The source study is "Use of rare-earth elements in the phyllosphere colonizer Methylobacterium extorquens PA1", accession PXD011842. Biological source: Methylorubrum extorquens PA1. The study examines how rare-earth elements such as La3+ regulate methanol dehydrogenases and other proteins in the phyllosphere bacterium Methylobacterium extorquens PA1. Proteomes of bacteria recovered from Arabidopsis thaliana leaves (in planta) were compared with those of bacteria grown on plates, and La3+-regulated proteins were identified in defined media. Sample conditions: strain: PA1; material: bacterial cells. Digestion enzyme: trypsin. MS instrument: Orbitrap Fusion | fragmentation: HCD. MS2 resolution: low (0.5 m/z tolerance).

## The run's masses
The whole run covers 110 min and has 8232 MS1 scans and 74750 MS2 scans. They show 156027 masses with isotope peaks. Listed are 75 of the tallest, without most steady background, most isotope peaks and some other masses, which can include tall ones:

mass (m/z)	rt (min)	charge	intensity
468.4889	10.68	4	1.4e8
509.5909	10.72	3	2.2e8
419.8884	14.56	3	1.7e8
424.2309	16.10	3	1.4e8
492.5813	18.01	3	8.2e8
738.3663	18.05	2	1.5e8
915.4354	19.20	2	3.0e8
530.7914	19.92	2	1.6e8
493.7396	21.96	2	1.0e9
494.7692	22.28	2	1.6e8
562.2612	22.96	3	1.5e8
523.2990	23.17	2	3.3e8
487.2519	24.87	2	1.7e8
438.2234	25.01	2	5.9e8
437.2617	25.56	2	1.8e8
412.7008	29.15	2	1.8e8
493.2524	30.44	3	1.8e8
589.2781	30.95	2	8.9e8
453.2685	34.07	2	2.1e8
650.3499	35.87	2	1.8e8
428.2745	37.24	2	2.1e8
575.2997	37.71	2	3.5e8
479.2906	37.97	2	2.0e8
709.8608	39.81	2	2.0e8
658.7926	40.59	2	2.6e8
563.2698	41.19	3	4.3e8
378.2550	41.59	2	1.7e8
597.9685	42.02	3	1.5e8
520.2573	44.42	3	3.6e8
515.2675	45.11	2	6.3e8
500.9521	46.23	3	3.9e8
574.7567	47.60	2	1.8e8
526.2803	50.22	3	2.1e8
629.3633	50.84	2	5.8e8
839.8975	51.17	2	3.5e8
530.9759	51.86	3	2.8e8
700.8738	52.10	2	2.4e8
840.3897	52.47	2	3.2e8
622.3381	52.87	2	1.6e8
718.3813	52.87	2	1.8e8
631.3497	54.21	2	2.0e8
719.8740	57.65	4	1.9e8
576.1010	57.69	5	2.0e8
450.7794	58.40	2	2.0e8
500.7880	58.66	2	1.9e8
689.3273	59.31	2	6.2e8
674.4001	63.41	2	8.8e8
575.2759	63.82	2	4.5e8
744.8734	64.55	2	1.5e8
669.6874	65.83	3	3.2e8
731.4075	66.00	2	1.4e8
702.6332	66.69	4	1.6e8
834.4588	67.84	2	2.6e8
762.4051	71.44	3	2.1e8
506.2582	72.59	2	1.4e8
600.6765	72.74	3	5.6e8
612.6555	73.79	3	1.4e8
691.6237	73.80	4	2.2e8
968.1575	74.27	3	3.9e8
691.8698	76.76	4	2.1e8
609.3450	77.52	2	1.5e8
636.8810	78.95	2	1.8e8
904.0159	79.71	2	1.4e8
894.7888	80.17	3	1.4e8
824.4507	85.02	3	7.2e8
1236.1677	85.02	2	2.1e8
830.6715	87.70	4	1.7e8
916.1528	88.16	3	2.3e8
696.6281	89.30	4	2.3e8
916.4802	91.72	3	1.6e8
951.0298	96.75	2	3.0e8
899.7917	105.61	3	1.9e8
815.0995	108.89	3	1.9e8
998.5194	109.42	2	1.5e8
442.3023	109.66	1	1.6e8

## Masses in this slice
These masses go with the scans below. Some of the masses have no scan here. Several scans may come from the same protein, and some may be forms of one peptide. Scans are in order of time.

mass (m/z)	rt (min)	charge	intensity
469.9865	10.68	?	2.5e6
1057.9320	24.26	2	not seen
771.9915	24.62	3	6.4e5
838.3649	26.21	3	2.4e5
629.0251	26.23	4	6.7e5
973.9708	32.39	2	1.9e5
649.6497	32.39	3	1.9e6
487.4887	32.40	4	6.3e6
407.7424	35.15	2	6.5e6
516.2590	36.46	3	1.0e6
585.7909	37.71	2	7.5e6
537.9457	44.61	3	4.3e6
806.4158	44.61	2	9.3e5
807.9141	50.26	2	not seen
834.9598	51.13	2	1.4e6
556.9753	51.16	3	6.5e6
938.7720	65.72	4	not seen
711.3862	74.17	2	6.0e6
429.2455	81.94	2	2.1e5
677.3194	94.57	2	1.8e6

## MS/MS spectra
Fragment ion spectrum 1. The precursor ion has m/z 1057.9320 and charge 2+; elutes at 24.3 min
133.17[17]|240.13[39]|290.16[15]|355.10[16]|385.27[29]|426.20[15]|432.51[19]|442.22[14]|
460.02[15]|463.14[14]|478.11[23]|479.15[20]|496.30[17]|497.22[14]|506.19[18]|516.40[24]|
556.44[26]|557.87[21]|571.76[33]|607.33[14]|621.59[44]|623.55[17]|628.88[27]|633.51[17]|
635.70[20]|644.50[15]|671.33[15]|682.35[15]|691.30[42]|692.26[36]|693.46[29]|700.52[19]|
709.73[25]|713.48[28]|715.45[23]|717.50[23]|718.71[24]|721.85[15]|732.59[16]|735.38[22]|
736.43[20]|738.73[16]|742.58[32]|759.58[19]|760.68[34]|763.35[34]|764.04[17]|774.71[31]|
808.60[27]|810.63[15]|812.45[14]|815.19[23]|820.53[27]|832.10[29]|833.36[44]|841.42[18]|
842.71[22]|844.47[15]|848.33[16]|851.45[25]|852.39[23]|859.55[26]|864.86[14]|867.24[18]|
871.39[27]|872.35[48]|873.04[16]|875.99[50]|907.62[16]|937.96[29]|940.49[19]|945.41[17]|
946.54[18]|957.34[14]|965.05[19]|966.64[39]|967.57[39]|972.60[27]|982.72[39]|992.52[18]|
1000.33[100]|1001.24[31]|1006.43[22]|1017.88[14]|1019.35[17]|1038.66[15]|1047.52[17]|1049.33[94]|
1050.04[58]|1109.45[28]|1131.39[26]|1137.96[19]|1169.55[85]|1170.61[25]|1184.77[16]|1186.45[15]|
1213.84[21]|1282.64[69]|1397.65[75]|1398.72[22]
Matched peaks:
  506.19 y4
  691.30 y6
  763.35 y13^2
  820.53 y7 or y14^2
  833.36 b7
  946.54 b8
  965.05 y16^2
  1000.33 y17^2
  1006.43 y9
  1049.33 p-H2O^2
  1109.45 b9
  1169.55 y10
  1170.61 y10 isotope
  1282.64 y11
  1397.65 y12
  1398.72 y12 isotope
Hits:
1. DAC[Carbamidomethyl]ENKDIYGEEGQGNC[Carbamidomethyl]R 99%

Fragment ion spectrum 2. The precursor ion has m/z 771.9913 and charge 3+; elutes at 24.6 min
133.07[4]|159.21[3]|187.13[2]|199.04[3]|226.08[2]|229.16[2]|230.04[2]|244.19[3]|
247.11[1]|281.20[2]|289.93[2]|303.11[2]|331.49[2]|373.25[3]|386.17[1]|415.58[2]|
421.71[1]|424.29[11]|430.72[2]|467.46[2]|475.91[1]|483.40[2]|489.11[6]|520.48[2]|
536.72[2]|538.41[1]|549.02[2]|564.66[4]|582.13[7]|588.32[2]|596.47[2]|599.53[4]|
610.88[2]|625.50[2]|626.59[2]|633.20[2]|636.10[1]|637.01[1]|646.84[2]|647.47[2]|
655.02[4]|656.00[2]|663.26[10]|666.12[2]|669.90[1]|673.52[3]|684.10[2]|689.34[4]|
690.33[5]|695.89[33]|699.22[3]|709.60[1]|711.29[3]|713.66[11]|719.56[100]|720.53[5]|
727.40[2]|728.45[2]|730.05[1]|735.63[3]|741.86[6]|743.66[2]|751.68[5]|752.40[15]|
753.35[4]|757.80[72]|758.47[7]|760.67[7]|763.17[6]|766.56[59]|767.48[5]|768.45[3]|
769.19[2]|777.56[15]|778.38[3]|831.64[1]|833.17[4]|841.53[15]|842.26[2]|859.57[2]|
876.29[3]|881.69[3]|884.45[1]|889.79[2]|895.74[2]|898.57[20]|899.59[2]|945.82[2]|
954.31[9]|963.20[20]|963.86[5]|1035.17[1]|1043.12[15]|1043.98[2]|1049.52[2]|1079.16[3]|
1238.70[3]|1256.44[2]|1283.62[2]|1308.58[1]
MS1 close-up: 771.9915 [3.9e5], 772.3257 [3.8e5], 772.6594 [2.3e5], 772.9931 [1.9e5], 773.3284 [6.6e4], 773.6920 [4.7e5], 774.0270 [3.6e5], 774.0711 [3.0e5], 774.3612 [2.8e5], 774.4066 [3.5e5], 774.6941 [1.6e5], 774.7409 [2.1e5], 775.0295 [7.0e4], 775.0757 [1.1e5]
Matched peaks:
  159.21 b1
  230.04 b2
  424.29 y7^2
  588.32 y4-NH3
  663.26 y11^2
  695.89 y17^3
  713.66 y18-H2O^3 or y18-NH3^3
  719.56 y18^3 or y12^2
  777.56 y13^2
  841.53 y14^2
  876.29 b7
  898.57 y15^2
  954.31 y16-H2O^2 or y16-NH3^2
  963.20 y16^2
  1043.12 y17^2
Hits:
1. [Carbamyl]-DAC[Carbamidomethyl]ENKDIYGEEGQGNC[Carbamidomethyl]RR 85%

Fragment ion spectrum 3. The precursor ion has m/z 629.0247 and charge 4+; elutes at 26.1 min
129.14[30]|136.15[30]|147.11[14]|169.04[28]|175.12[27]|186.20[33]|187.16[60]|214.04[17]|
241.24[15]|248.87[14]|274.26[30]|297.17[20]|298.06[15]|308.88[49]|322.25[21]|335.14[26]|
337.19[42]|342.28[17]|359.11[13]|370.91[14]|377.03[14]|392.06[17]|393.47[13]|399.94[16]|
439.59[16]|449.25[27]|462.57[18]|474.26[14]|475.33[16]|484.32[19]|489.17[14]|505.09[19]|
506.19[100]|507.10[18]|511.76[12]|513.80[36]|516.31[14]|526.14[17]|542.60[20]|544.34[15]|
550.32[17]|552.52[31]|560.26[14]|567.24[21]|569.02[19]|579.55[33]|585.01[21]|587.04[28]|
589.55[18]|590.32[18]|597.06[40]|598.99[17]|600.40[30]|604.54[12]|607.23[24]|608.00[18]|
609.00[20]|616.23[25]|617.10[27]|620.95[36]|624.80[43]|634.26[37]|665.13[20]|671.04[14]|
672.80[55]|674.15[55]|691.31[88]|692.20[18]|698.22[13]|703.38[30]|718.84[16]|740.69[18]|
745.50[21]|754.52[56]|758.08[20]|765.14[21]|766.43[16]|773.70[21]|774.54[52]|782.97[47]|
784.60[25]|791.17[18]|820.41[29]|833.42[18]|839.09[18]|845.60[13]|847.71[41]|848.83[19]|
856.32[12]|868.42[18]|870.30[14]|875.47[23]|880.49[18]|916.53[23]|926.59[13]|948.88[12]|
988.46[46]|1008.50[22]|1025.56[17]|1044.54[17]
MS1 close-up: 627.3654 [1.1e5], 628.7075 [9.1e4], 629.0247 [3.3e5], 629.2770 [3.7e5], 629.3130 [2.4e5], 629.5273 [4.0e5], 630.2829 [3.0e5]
Matched peaks:
  136.15 Y immonium
  175.12 y1
  335.14 y2
  449.25 y3
  489.17 y4-NH3
  506.19 y4
  507.10 y4 isotope
  567.24 b5-H2O
  616.23 b10^2 or y5-H2O
  624.80 p-H2O^4
  634.26 y5
  672.80 b11^2
  691.31 y6
  692.20 y6 isotope
  754.52 b12^2
  782.97 b13^2
  820.41 y7 or y14^2
  847.71 b14^2
  856.32 b7-H2O
  988.46 b8
Hits:
1. ELRDAC[Carbamidomethyl]ENKDIYGEEGQGNC[Carbamidomethyl]R 99%

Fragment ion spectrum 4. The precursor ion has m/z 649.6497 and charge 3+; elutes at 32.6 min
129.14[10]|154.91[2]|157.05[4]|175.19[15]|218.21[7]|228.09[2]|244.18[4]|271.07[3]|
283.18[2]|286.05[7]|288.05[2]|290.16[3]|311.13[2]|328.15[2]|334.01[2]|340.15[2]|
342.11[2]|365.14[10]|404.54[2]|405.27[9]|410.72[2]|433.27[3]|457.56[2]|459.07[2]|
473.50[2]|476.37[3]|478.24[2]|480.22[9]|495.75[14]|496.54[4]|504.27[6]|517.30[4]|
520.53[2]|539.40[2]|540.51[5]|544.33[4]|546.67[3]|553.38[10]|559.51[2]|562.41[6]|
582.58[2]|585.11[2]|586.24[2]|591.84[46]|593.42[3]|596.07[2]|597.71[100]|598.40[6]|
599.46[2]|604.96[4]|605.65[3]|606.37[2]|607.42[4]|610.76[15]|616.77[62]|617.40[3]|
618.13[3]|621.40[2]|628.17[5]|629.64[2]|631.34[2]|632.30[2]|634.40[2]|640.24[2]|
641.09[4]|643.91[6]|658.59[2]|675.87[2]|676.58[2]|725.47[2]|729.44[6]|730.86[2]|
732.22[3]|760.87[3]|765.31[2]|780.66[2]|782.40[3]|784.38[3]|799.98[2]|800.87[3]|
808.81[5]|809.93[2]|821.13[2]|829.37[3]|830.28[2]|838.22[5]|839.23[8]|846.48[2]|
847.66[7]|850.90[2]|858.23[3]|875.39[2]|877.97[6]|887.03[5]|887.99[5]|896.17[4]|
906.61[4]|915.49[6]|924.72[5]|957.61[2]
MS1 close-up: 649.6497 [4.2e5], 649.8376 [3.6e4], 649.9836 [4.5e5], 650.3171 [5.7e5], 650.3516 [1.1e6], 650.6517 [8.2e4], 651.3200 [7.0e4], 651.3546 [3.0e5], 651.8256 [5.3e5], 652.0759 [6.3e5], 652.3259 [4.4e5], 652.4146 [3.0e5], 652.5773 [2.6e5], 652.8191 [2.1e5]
Matched peaks:
  129.14 a2
  175.19 y1
  290.16 y2
  311.13 b4
  553.38 y9-H2O^2 or b16^3
  591.84 b17^3
  597.71 y16^3
  610.76 y10-H2O^2 or y17-H2O^3
  616.77 y17^3
Hits:
1. VGPGGVEIDDGRGYREDR 85%

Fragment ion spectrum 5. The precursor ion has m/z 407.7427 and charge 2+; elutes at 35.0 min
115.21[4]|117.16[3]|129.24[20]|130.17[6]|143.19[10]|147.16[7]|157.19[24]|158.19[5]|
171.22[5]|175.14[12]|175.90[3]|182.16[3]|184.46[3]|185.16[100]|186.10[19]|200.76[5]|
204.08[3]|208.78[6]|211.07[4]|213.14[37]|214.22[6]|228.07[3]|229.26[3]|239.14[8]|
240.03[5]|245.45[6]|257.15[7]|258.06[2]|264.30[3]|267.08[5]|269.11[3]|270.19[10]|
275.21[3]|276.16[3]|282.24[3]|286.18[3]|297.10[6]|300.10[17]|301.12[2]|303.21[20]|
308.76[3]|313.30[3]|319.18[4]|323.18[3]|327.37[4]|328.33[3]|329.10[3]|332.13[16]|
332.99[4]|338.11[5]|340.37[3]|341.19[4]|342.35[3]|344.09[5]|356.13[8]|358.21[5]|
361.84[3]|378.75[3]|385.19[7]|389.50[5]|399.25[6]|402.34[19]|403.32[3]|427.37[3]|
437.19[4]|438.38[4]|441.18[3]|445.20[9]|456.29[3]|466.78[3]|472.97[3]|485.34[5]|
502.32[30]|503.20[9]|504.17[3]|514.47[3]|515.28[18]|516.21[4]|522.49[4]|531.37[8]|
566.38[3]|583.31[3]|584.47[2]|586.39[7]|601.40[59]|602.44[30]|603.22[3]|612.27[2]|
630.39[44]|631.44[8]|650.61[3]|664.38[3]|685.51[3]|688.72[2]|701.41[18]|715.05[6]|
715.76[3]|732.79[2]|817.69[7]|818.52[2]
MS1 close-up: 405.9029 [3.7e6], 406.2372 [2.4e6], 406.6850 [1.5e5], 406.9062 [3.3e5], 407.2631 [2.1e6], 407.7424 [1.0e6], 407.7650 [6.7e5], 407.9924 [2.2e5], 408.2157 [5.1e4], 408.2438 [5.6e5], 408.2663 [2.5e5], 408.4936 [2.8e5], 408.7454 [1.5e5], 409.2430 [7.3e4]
Matched peaks:
  157.19 a2
  175.14 y1
  185.16 b2
  282.24 b3-H2O
  286.18 y3-NH3
  300.10 b3
  303.21 y3
  402.34 y4
  403.32 y4 isotope
  515.28 y5
  516.21 y5 isotope
  630.39 y6
  631.44 y6 isotope
  701.41 y7
Hits:
1. LADLVGAR 99%

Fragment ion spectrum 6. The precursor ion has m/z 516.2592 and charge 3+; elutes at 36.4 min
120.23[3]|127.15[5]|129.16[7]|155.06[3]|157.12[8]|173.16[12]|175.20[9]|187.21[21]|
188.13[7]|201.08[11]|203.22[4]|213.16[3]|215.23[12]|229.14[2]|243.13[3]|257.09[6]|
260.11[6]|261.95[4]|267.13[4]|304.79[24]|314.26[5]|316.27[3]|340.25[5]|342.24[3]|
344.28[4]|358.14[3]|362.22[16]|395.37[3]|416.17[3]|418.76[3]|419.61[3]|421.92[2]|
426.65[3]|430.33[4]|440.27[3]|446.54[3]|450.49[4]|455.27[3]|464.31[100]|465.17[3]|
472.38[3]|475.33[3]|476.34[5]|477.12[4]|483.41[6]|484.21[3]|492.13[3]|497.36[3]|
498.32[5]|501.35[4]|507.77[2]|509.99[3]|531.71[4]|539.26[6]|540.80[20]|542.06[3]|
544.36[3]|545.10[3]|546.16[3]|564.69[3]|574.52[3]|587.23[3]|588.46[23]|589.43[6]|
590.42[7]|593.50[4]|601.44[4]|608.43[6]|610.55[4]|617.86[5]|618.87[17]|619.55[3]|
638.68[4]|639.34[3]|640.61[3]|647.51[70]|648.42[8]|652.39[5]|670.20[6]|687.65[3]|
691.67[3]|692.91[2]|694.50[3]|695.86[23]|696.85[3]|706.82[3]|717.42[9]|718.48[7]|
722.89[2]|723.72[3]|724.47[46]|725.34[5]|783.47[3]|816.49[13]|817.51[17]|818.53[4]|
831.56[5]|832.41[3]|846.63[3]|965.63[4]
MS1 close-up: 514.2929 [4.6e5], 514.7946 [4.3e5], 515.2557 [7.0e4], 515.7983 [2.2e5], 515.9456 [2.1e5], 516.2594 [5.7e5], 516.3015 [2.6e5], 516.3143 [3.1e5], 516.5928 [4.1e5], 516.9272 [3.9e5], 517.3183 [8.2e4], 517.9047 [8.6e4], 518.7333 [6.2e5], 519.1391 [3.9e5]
Matched peaks:
  175.20 y1
  304.79 y5^2
  362.22 y6^2
  395.37 y3
  464.31 y13^3
  540.80 y9^2
  608.43 y5
  618.87 y11^2
  647.51 y12^2
  695.86 y13^2
  724.47 y14^2
Hits:
1. VGPGGVEIDDGRGYR 99%

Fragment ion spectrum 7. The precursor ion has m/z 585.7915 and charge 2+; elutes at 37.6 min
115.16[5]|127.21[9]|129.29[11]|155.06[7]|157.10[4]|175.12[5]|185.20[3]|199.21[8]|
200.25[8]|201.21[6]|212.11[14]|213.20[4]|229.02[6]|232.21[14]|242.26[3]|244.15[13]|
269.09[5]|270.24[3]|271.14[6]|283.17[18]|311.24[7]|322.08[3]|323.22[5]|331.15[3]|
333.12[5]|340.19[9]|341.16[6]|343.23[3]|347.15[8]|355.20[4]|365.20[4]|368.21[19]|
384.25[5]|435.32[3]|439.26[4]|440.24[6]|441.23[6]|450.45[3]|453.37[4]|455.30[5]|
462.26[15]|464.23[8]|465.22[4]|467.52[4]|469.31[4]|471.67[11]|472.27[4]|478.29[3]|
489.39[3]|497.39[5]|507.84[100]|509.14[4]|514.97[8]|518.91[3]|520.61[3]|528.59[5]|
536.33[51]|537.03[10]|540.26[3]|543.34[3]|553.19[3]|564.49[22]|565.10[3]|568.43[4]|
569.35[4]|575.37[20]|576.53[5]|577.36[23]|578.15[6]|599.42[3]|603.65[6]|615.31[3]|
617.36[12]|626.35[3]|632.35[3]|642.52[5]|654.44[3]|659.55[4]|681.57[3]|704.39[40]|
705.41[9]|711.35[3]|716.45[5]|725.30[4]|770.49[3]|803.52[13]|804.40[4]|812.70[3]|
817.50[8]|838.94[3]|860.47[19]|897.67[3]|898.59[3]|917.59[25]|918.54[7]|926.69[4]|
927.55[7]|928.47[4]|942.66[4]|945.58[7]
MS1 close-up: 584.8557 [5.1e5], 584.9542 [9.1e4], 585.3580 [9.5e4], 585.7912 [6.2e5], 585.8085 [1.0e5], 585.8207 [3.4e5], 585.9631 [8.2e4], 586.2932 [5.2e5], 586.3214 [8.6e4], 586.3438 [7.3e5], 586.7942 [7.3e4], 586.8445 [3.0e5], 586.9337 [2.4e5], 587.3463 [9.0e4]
Against scan 6, the neutral mass is about 376.19 Da lighter. The peaks in common include scan 6's y1. Moved by the same mass, divided by the ion's charge: that scan's y5 to 232.21 (y2 here), y13^2 to 507.84 (y10^2 here), y14^2 to 536.33 (y11^2 here).
Matched peaks:
  129.29 a2
  175.12 y1
  232.21 y2
  283.17 a4
  311.24 b4
  340.19 a5
  347.15 y3
  368.21 b5
  462.26 y4
  507.84 y10^2
  536.33 y11^2
  575.37 y5
  576.53 y5 isotope
  704.39 y6
  705.41 y6 isotope
  803.52 y7
  804.40 y7 isotope
  860.47 y8
  917.59 y9
  918.54 y9 isotope
Hits:
1. VGPGGVEIDDGR 99%

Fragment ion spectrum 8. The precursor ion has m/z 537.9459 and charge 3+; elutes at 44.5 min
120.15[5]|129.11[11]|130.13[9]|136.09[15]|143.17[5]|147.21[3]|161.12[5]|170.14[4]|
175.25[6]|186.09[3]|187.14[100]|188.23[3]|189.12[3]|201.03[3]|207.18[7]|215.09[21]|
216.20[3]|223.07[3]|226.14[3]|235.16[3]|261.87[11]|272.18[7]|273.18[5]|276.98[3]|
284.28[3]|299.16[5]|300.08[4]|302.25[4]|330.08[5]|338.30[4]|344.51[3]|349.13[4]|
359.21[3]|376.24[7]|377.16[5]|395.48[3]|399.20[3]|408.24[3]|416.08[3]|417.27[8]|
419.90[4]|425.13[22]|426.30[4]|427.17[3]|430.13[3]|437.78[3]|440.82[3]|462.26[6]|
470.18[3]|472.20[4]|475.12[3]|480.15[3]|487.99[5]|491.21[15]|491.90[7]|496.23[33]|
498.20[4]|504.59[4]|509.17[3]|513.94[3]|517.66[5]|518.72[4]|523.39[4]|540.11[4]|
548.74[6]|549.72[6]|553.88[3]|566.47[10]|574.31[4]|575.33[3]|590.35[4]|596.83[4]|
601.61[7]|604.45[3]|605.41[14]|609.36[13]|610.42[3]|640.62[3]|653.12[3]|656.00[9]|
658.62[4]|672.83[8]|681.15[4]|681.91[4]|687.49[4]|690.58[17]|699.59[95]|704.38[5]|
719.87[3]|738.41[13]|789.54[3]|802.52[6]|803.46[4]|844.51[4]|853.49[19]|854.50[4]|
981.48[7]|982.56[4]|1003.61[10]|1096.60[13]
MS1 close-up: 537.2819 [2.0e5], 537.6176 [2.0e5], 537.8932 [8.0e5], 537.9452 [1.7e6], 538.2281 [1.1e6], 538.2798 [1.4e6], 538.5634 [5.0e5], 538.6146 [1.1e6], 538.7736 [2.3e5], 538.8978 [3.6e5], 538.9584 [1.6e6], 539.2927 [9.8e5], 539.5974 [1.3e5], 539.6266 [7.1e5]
Matched peaks:
  136.09 Y immonium
  175.25 y1
  187.14 a2
  215.09 b2
  302.25 b3
  338.30 y2
  425.13 y3
  426.30 y3 isotope
  491.21 y8^2
  496.23 y4
  605.41 y10^2
  609.36 y5
  610.42 y5 isotope
  656.00 y11^2
  690.58 y12-H2O^2
  699.59 y12^2
  738.41 y6
  853.49 y7
  854.50 y7 isotope
  981.48 y8
  982.56 y8 isotope
  1003.61 b9
  1096.60 y9
Hits:
1. TLSTLDKDEIASYR 99%

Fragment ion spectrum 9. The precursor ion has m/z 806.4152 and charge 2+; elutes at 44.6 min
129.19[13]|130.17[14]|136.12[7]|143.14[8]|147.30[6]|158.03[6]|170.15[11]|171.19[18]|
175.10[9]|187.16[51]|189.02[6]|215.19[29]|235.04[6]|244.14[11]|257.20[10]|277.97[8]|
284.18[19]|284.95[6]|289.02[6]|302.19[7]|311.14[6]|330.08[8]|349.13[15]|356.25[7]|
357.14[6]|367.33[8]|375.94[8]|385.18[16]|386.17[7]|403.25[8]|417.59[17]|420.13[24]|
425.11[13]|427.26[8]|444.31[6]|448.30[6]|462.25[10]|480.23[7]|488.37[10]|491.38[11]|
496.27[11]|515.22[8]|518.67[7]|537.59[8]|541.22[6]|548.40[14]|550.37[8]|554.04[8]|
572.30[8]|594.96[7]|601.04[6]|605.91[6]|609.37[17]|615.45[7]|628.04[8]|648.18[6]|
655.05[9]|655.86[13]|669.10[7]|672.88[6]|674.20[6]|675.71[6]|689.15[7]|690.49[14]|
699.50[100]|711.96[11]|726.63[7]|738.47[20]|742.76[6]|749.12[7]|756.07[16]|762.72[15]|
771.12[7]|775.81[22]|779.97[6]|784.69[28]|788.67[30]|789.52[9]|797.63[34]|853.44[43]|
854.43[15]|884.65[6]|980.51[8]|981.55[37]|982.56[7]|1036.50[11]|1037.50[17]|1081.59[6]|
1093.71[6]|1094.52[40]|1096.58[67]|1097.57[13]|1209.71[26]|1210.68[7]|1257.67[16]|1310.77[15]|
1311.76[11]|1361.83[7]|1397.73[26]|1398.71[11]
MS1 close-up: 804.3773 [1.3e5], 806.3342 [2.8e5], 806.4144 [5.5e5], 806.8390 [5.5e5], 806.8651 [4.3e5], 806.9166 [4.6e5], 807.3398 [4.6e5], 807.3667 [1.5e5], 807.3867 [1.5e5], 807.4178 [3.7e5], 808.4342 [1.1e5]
The same neutral mass as scan 8, at another charge and at about the same time. Recurring here: that scan's y5, y6, y7, y8, y8^2, y9, y11^2 and y12^2.
Matched peaks:
  136.12 Y immonium
  175.10 y1
  187.16 a2
  215.19 b2
  284.18 b3-H2O
  302.19 b3
  385.18 b4-H2O
  403.25 b4
  427.26 y7^2
  488.37 a5
  491.38 y8^2
  496.27 y4
  609.37 y5
  655.86 y11^2
  699.50 y12^2
  738.47 y6
  756.07 y13^2
  797.63 p-H2O^2
  853.44 y7
  854.43 y7 isotope
  981.55 y8
  982.56 y8 isotope
  1096.58 y9
  1097.57 y9 isotope
  1209.71 y10
  1210.68 y10 isotope
  1257.67 b12-NH3
  1310.77 y11
  1311.76 y11 isotope
  1397.73 y12
  1398.71 y12 isotope
Hits:
1. TLSTLDKDEIASYR 99%

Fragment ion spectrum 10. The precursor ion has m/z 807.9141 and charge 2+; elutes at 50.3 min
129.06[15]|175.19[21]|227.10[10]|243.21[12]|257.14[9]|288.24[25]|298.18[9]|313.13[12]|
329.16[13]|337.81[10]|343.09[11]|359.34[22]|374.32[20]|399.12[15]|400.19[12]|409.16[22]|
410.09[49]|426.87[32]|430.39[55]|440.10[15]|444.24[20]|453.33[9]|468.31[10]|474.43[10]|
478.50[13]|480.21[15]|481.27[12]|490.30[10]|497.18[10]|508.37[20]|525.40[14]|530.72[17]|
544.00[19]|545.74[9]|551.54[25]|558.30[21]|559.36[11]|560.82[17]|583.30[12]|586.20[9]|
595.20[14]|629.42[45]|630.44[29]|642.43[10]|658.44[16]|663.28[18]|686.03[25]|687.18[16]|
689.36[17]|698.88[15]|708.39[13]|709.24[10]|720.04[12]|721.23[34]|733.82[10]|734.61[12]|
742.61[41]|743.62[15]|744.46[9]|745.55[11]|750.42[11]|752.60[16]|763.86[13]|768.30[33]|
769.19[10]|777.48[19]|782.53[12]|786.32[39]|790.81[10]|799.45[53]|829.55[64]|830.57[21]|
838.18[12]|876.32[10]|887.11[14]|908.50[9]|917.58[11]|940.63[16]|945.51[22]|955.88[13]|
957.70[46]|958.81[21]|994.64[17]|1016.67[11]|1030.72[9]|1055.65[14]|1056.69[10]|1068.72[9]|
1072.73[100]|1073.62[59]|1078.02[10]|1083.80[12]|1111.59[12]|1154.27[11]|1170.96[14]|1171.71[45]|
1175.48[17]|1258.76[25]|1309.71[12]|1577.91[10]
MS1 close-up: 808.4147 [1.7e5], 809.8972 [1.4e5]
Matched peaks:
  129.06 b2
  175.19 y1
  243.21 b3
  288.24 y2
  329.16 a4
  359.34 y3
  430.39 y4
  444.24 b5
  525.40 b6-H2O
  558.30 y5
  629.42 y6
  658.44 b7
  742.61 y7
  743.62 y7 isotope
  786.32 b8
  829.55 y8
  830.57 y8 isotope
  940.63 y9-NH3
  957.70 y9
  958.81 y9 isotope
  1055.65 y10-NH3
  1056.69 y10-NH3 isotope
  1072.73 y10
  1073.62 y10 isotope
  1171.71 y11
  1258.76 y12
  1309.71 b14-H2O
Hits:
1. AGNNSVDQSIAQAALR 99%

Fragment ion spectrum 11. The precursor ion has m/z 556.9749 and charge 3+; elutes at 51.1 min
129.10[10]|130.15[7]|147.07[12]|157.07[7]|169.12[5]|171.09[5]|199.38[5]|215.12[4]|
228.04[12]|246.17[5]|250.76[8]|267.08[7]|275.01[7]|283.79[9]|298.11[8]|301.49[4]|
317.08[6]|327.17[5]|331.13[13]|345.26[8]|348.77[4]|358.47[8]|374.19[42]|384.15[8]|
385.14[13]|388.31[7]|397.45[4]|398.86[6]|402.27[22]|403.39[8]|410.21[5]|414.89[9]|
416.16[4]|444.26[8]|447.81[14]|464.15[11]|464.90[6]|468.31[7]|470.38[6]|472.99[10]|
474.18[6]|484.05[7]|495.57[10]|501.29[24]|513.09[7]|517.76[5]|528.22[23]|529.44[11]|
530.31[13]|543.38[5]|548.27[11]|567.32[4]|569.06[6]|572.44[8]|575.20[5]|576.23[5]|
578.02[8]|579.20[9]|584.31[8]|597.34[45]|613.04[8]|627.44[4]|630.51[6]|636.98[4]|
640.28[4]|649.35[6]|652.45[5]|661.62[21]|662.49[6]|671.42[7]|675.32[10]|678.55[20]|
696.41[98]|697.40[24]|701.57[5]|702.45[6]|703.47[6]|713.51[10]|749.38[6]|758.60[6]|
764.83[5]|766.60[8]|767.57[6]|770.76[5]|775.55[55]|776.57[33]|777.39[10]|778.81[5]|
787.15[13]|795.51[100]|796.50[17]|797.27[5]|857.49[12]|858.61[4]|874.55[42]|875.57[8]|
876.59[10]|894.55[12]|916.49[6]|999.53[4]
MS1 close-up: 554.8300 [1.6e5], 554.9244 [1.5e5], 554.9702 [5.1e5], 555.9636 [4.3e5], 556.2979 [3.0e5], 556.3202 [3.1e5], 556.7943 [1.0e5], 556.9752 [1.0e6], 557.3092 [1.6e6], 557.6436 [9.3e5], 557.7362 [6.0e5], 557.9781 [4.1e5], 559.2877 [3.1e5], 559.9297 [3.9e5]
Matched peaks:
  129.10 y1-H2O
  147.07 y1
  215.12 b2
  246.17 y2
  345.26 y3
  388.31 y7^2
  402.27 y4
  403.39 y4 isotope
  447.81 b8^2
  468.31 b4
  501.29 y5
  661.62 y6
  662.49 y6 isotope
  775.55 y7
  776.57 y7 isotope
  894.55 b8
Hits:
1. DVRPDVVLNC[Carbamidomethyl]VGVVK 85%
2. DVRPDVLVNC[Carbamidomethyl]VGVVK 15%

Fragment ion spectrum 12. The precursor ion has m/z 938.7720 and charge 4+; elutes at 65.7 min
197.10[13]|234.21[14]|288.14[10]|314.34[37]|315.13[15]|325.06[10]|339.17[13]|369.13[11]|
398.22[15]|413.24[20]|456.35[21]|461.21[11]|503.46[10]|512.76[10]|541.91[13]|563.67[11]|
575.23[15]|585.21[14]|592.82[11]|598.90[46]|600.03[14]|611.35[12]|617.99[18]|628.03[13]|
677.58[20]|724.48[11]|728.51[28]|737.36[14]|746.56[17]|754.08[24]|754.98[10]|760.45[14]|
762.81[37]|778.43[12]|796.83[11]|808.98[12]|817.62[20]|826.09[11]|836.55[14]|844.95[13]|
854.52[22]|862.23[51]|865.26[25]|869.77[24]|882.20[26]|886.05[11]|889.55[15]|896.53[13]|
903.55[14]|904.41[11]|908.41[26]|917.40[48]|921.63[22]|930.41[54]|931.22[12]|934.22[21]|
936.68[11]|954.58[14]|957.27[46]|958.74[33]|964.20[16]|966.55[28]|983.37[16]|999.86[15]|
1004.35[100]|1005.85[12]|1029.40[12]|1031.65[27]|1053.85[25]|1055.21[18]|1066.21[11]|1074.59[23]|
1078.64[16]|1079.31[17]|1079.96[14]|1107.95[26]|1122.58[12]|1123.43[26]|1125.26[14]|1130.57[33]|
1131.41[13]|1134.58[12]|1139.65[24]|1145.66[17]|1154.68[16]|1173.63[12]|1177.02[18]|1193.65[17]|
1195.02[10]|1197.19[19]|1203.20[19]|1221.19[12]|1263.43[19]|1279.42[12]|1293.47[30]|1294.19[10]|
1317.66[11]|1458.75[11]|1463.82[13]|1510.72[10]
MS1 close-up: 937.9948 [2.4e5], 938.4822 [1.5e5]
Matched peaks: none
Hits: no confident match

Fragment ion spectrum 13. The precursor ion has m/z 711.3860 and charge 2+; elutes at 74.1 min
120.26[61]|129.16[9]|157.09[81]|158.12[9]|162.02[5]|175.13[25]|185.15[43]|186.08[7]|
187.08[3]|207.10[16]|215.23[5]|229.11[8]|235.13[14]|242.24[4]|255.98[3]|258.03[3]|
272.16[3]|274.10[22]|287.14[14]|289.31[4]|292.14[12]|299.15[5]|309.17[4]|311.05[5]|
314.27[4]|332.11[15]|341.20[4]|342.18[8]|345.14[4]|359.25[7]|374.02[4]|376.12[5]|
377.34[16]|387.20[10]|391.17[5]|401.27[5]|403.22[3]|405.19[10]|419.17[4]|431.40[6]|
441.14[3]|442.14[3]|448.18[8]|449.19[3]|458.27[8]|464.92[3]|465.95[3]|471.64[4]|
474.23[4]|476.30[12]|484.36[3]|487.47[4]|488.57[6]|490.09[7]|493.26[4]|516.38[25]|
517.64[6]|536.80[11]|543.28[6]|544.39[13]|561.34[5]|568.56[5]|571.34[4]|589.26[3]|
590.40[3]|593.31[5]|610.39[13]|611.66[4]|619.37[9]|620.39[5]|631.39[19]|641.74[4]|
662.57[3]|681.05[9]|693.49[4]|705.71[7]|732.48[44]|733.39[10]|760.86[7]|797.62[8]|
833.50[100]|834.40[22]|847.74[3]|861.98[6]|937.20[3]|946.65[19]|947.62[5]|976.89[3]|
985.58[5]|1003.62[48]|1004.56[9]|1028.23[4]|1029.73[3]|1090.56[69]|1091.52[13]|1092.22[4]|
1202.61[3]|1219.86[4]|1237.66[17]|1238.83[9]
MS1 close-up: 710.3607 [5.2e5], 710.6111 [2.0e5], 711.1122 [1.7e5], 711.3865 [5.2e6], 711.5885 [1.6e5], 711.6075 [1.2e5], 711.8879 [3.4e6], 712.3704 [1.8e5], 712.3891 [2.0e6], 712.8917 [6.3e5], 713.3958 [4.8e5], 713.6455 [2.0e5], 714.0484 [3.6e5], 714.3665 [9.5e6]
Matched peaks:
  120.26 F immonium
  157.09 a2
  175.13 y1
  185.15 b2
  274.10 y2
  314.27 b3-H2O
  332.11 b3
  387.20 y3
  401.27 b4-H2O
  458.27 b5-H2O
  476.30 b5
  516.38 y4
  536.80 y10-H2O^2
  561.34 a6
  571.34 b6-H2O
  610.39 y11-H2O^2
  619.37 y11^2
  631.39 y5
  732.48 y6
  733.39 y6 isotope
  833.50 y7
  834.40 y7 isotope
  946.65 y8
  947.62 y8 isotope
  985.58 y9-H2O
  1003.62 y9
  1004.56 y9 isotope
  1090.56 y10
  1091.52 y10 isotope
  1237.66 y11
  1238.83 y11 isotope
Hits:
1. AIFSGLTTDELVR 99%

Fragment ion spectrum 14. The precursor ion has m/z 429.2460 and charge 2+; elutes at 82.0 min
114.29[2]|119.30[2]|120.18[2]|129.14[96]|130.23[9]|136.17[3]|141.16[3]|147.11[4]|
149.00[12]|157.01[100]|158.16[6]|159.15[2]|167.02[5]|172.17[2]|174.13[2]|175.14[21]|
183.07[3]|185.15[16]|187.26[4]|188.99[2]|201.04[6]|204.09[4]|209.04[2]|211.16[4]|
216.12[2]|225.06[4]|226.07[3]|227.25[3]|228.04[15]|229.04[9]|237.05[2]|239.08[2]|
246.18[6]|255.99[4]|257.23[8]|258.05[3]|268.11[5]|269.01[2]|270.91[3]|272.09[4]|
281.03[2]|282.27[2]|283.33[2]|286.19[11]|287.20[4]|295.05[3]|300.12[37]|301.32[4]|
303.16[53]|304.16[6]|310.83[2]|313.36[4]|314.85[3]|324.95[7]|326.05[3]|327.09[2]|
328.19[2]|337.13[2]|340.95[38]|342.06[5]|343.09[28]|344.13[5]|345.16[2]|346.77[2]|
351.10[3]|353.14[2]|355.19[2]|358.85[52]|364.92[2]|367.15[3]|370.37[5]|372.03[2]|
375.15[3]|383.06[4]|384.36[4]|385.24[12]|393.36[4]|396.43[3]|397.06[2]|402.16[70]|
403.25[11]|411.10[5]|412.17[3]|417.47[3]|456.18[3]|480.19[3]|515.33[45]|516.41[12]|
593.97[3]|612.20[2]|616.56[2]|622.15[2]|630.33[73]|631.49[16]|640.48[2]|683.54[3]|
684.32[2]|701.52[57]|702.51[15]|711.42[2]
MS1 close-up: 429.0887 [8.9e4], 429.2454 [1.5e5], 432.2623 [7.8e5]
Against scan 5, the neutral mass is about 43.01 Da heavier. The peaks in common include that scan's y1, y3, y4, y5, y6 and y7. Shifted by that mass: that scan's b2 to 228.04, b3 to 343.09.
Matched peaks:
  129.14 a1
  157.01 b1
  175.14 y1
  228.04 b2
  246.18 y2
  286.19 y3-NH3
  303.16 y3
  343.09 b3
  385.24 y4-NH3
  402.16 y4
  403.25 y4 isotope
  456.18 b4
  515.33 y5
  516.41 y5 isotope
  630.33 y6
  631.49 y6 isotope
  701.52 y7
  702.51 y7 isotope
Hits:
1. [Carbamyl]-LADLVGAR 85%

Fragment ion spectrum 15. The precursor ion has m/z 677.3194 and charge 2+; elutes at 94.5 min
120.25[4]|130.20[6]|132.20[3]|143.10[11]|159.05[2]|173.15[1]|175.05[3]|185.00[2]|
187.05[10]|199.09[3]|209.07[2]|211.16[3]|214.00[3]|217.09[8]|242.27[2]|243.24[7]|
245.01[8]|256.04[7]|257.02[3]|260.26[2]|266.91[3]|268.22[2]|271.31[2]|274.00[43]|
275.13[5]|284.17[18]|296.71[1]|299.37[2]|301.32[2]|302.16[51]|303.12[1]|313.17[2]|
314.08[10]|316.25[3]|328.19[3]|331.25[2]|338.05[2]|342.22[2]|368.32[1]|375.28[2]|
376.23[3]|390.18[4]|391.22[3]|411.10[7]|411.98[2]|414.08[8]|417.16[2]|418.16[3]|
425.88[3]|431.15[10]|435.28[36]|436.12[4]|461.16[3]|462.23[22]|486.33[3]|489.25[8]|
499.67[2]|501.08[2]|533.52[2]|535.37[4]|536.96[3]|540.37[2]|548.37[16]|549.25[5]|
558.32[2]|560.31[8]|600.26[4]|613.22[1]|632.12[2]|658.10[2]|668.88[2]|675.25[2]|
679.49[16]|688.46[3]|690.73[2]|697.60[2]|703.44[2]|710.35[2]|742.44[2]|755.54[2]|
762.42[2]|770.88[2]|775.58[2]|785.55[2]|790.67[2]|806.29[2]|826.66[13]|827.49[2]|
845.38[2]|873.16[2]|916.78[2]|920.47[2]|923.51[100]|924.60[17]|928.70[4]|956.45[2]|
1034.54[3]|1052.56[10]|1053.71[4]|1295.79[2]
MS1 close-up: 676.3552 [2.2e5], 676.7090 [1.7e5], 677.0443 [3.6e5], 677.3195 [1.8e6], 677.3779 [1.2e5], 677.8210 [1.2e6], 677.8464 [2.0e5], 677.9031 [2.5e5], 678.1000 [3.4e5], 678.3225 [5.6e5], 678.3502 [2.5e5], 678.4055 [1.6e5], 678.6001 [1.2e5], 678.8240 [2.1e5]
Matched peaks: none
Hits: no reliable match

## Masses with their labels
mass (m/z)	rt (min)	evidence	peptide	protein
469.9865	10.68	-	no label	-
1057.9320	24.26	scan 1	DAC[Carbamidomethyl]ENKDIYGEEGQGNC[Carbamidomethyl]R	Uncharacterized protein (A0A1S1P5I4)
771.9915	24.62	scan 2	[Carbamyl]-DAC[Carbamidomethyl]ENKDIYGEEGQGNC[Carbamidomethyl]RR	Uncharacterized protein (A0A1S1P5I4)
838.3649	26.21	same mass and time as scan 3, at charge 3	ELRDAC[Carbamidomethyl]ENKDIYGEEGQGNC[Carbamidomethyl]R	Uncharacterized protein (A0A1S1P5I4)
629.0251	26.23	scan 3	ELRDAC[Carbamidomethyl]ENKDIYGEEGQGNC[Carbamidomethyl]R	Uncharacterized protein (A0A1S1P5I4)
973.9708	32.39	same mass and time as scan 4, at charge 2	VGPGGVEIDDGRGYREDR	Uncharacterized protein (A0A1S1P5I4)
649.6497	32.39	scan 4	VGPGGVEIDDGRGYREDR	Uncharacterized protein (A0A1S1P5I4)
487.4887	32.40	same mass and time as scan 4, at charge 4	VGPGGVEIDDGRGYREDR	Uncharacterized protein (A0A1S1P5I4)
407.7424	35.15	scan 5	LADLVGAR	dTDP-4-dehydrorhamnose reductase (A0A2N9ALN2)
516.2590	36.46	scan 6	VGPGGVEIDDGRGYR	Uncharacterized protein (A0A1S1P5I4)
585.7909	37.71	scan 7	VGPGGVEIDDGR	Uncharacterized protein (A0A1S1P5I4)
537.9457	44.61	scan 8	TLSTLDKDEIASYR	Lipoprotein (A0AAX3WKP3)
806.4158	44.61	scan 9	TLSTLDKDEIASYR	Lipoprotein (A0AAX3WKP3)
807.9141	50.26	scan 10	AGNNSVDQSIAQAALR	tolA
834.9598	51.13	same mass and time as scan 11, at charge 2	DVRPDVVLNC[Carbamidomethyl]VGVVK	dTDP-4-dehydrorhamnose reductase (A0A2N9ALN2)
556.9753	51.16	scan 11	DVRPDVVLNC[Carbamidomethyl]VGVVK	dTDP-4-dehydrorhamnose reductase (A0A2N9ALN2)
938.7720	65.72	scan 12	no label	-
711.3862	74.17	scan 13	AIFSGLTTDELVR	dTDP-4-dehydrorhamnose reductase (A0A2N9ALN2)
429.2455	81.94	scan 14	[Carbamyl]-LADLVGAR	dTDP-4-dehydrorhamnose reductase (A0A2N9ALN2)
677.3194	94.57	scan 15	no label	-

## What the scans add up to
- Scans 1, 2, 3, 4, 6 and 7: 6 peptides of Uncharacterized protein (BK022_09030, A0A1S1P5I4, Methylorubrum extorquens). These scans cover residues 28-45 and 56-77 of its 83 residues.
- Scans 5, 11, 13 and 14: 3 peptides of dTDP-4-dehydrorhamnose reductase (TK0001_1611, A0A2N9ALN2, Methylorubrum extorquens). These scans cover residues 56-70, 95-102 and 180-192 of its 281 residues.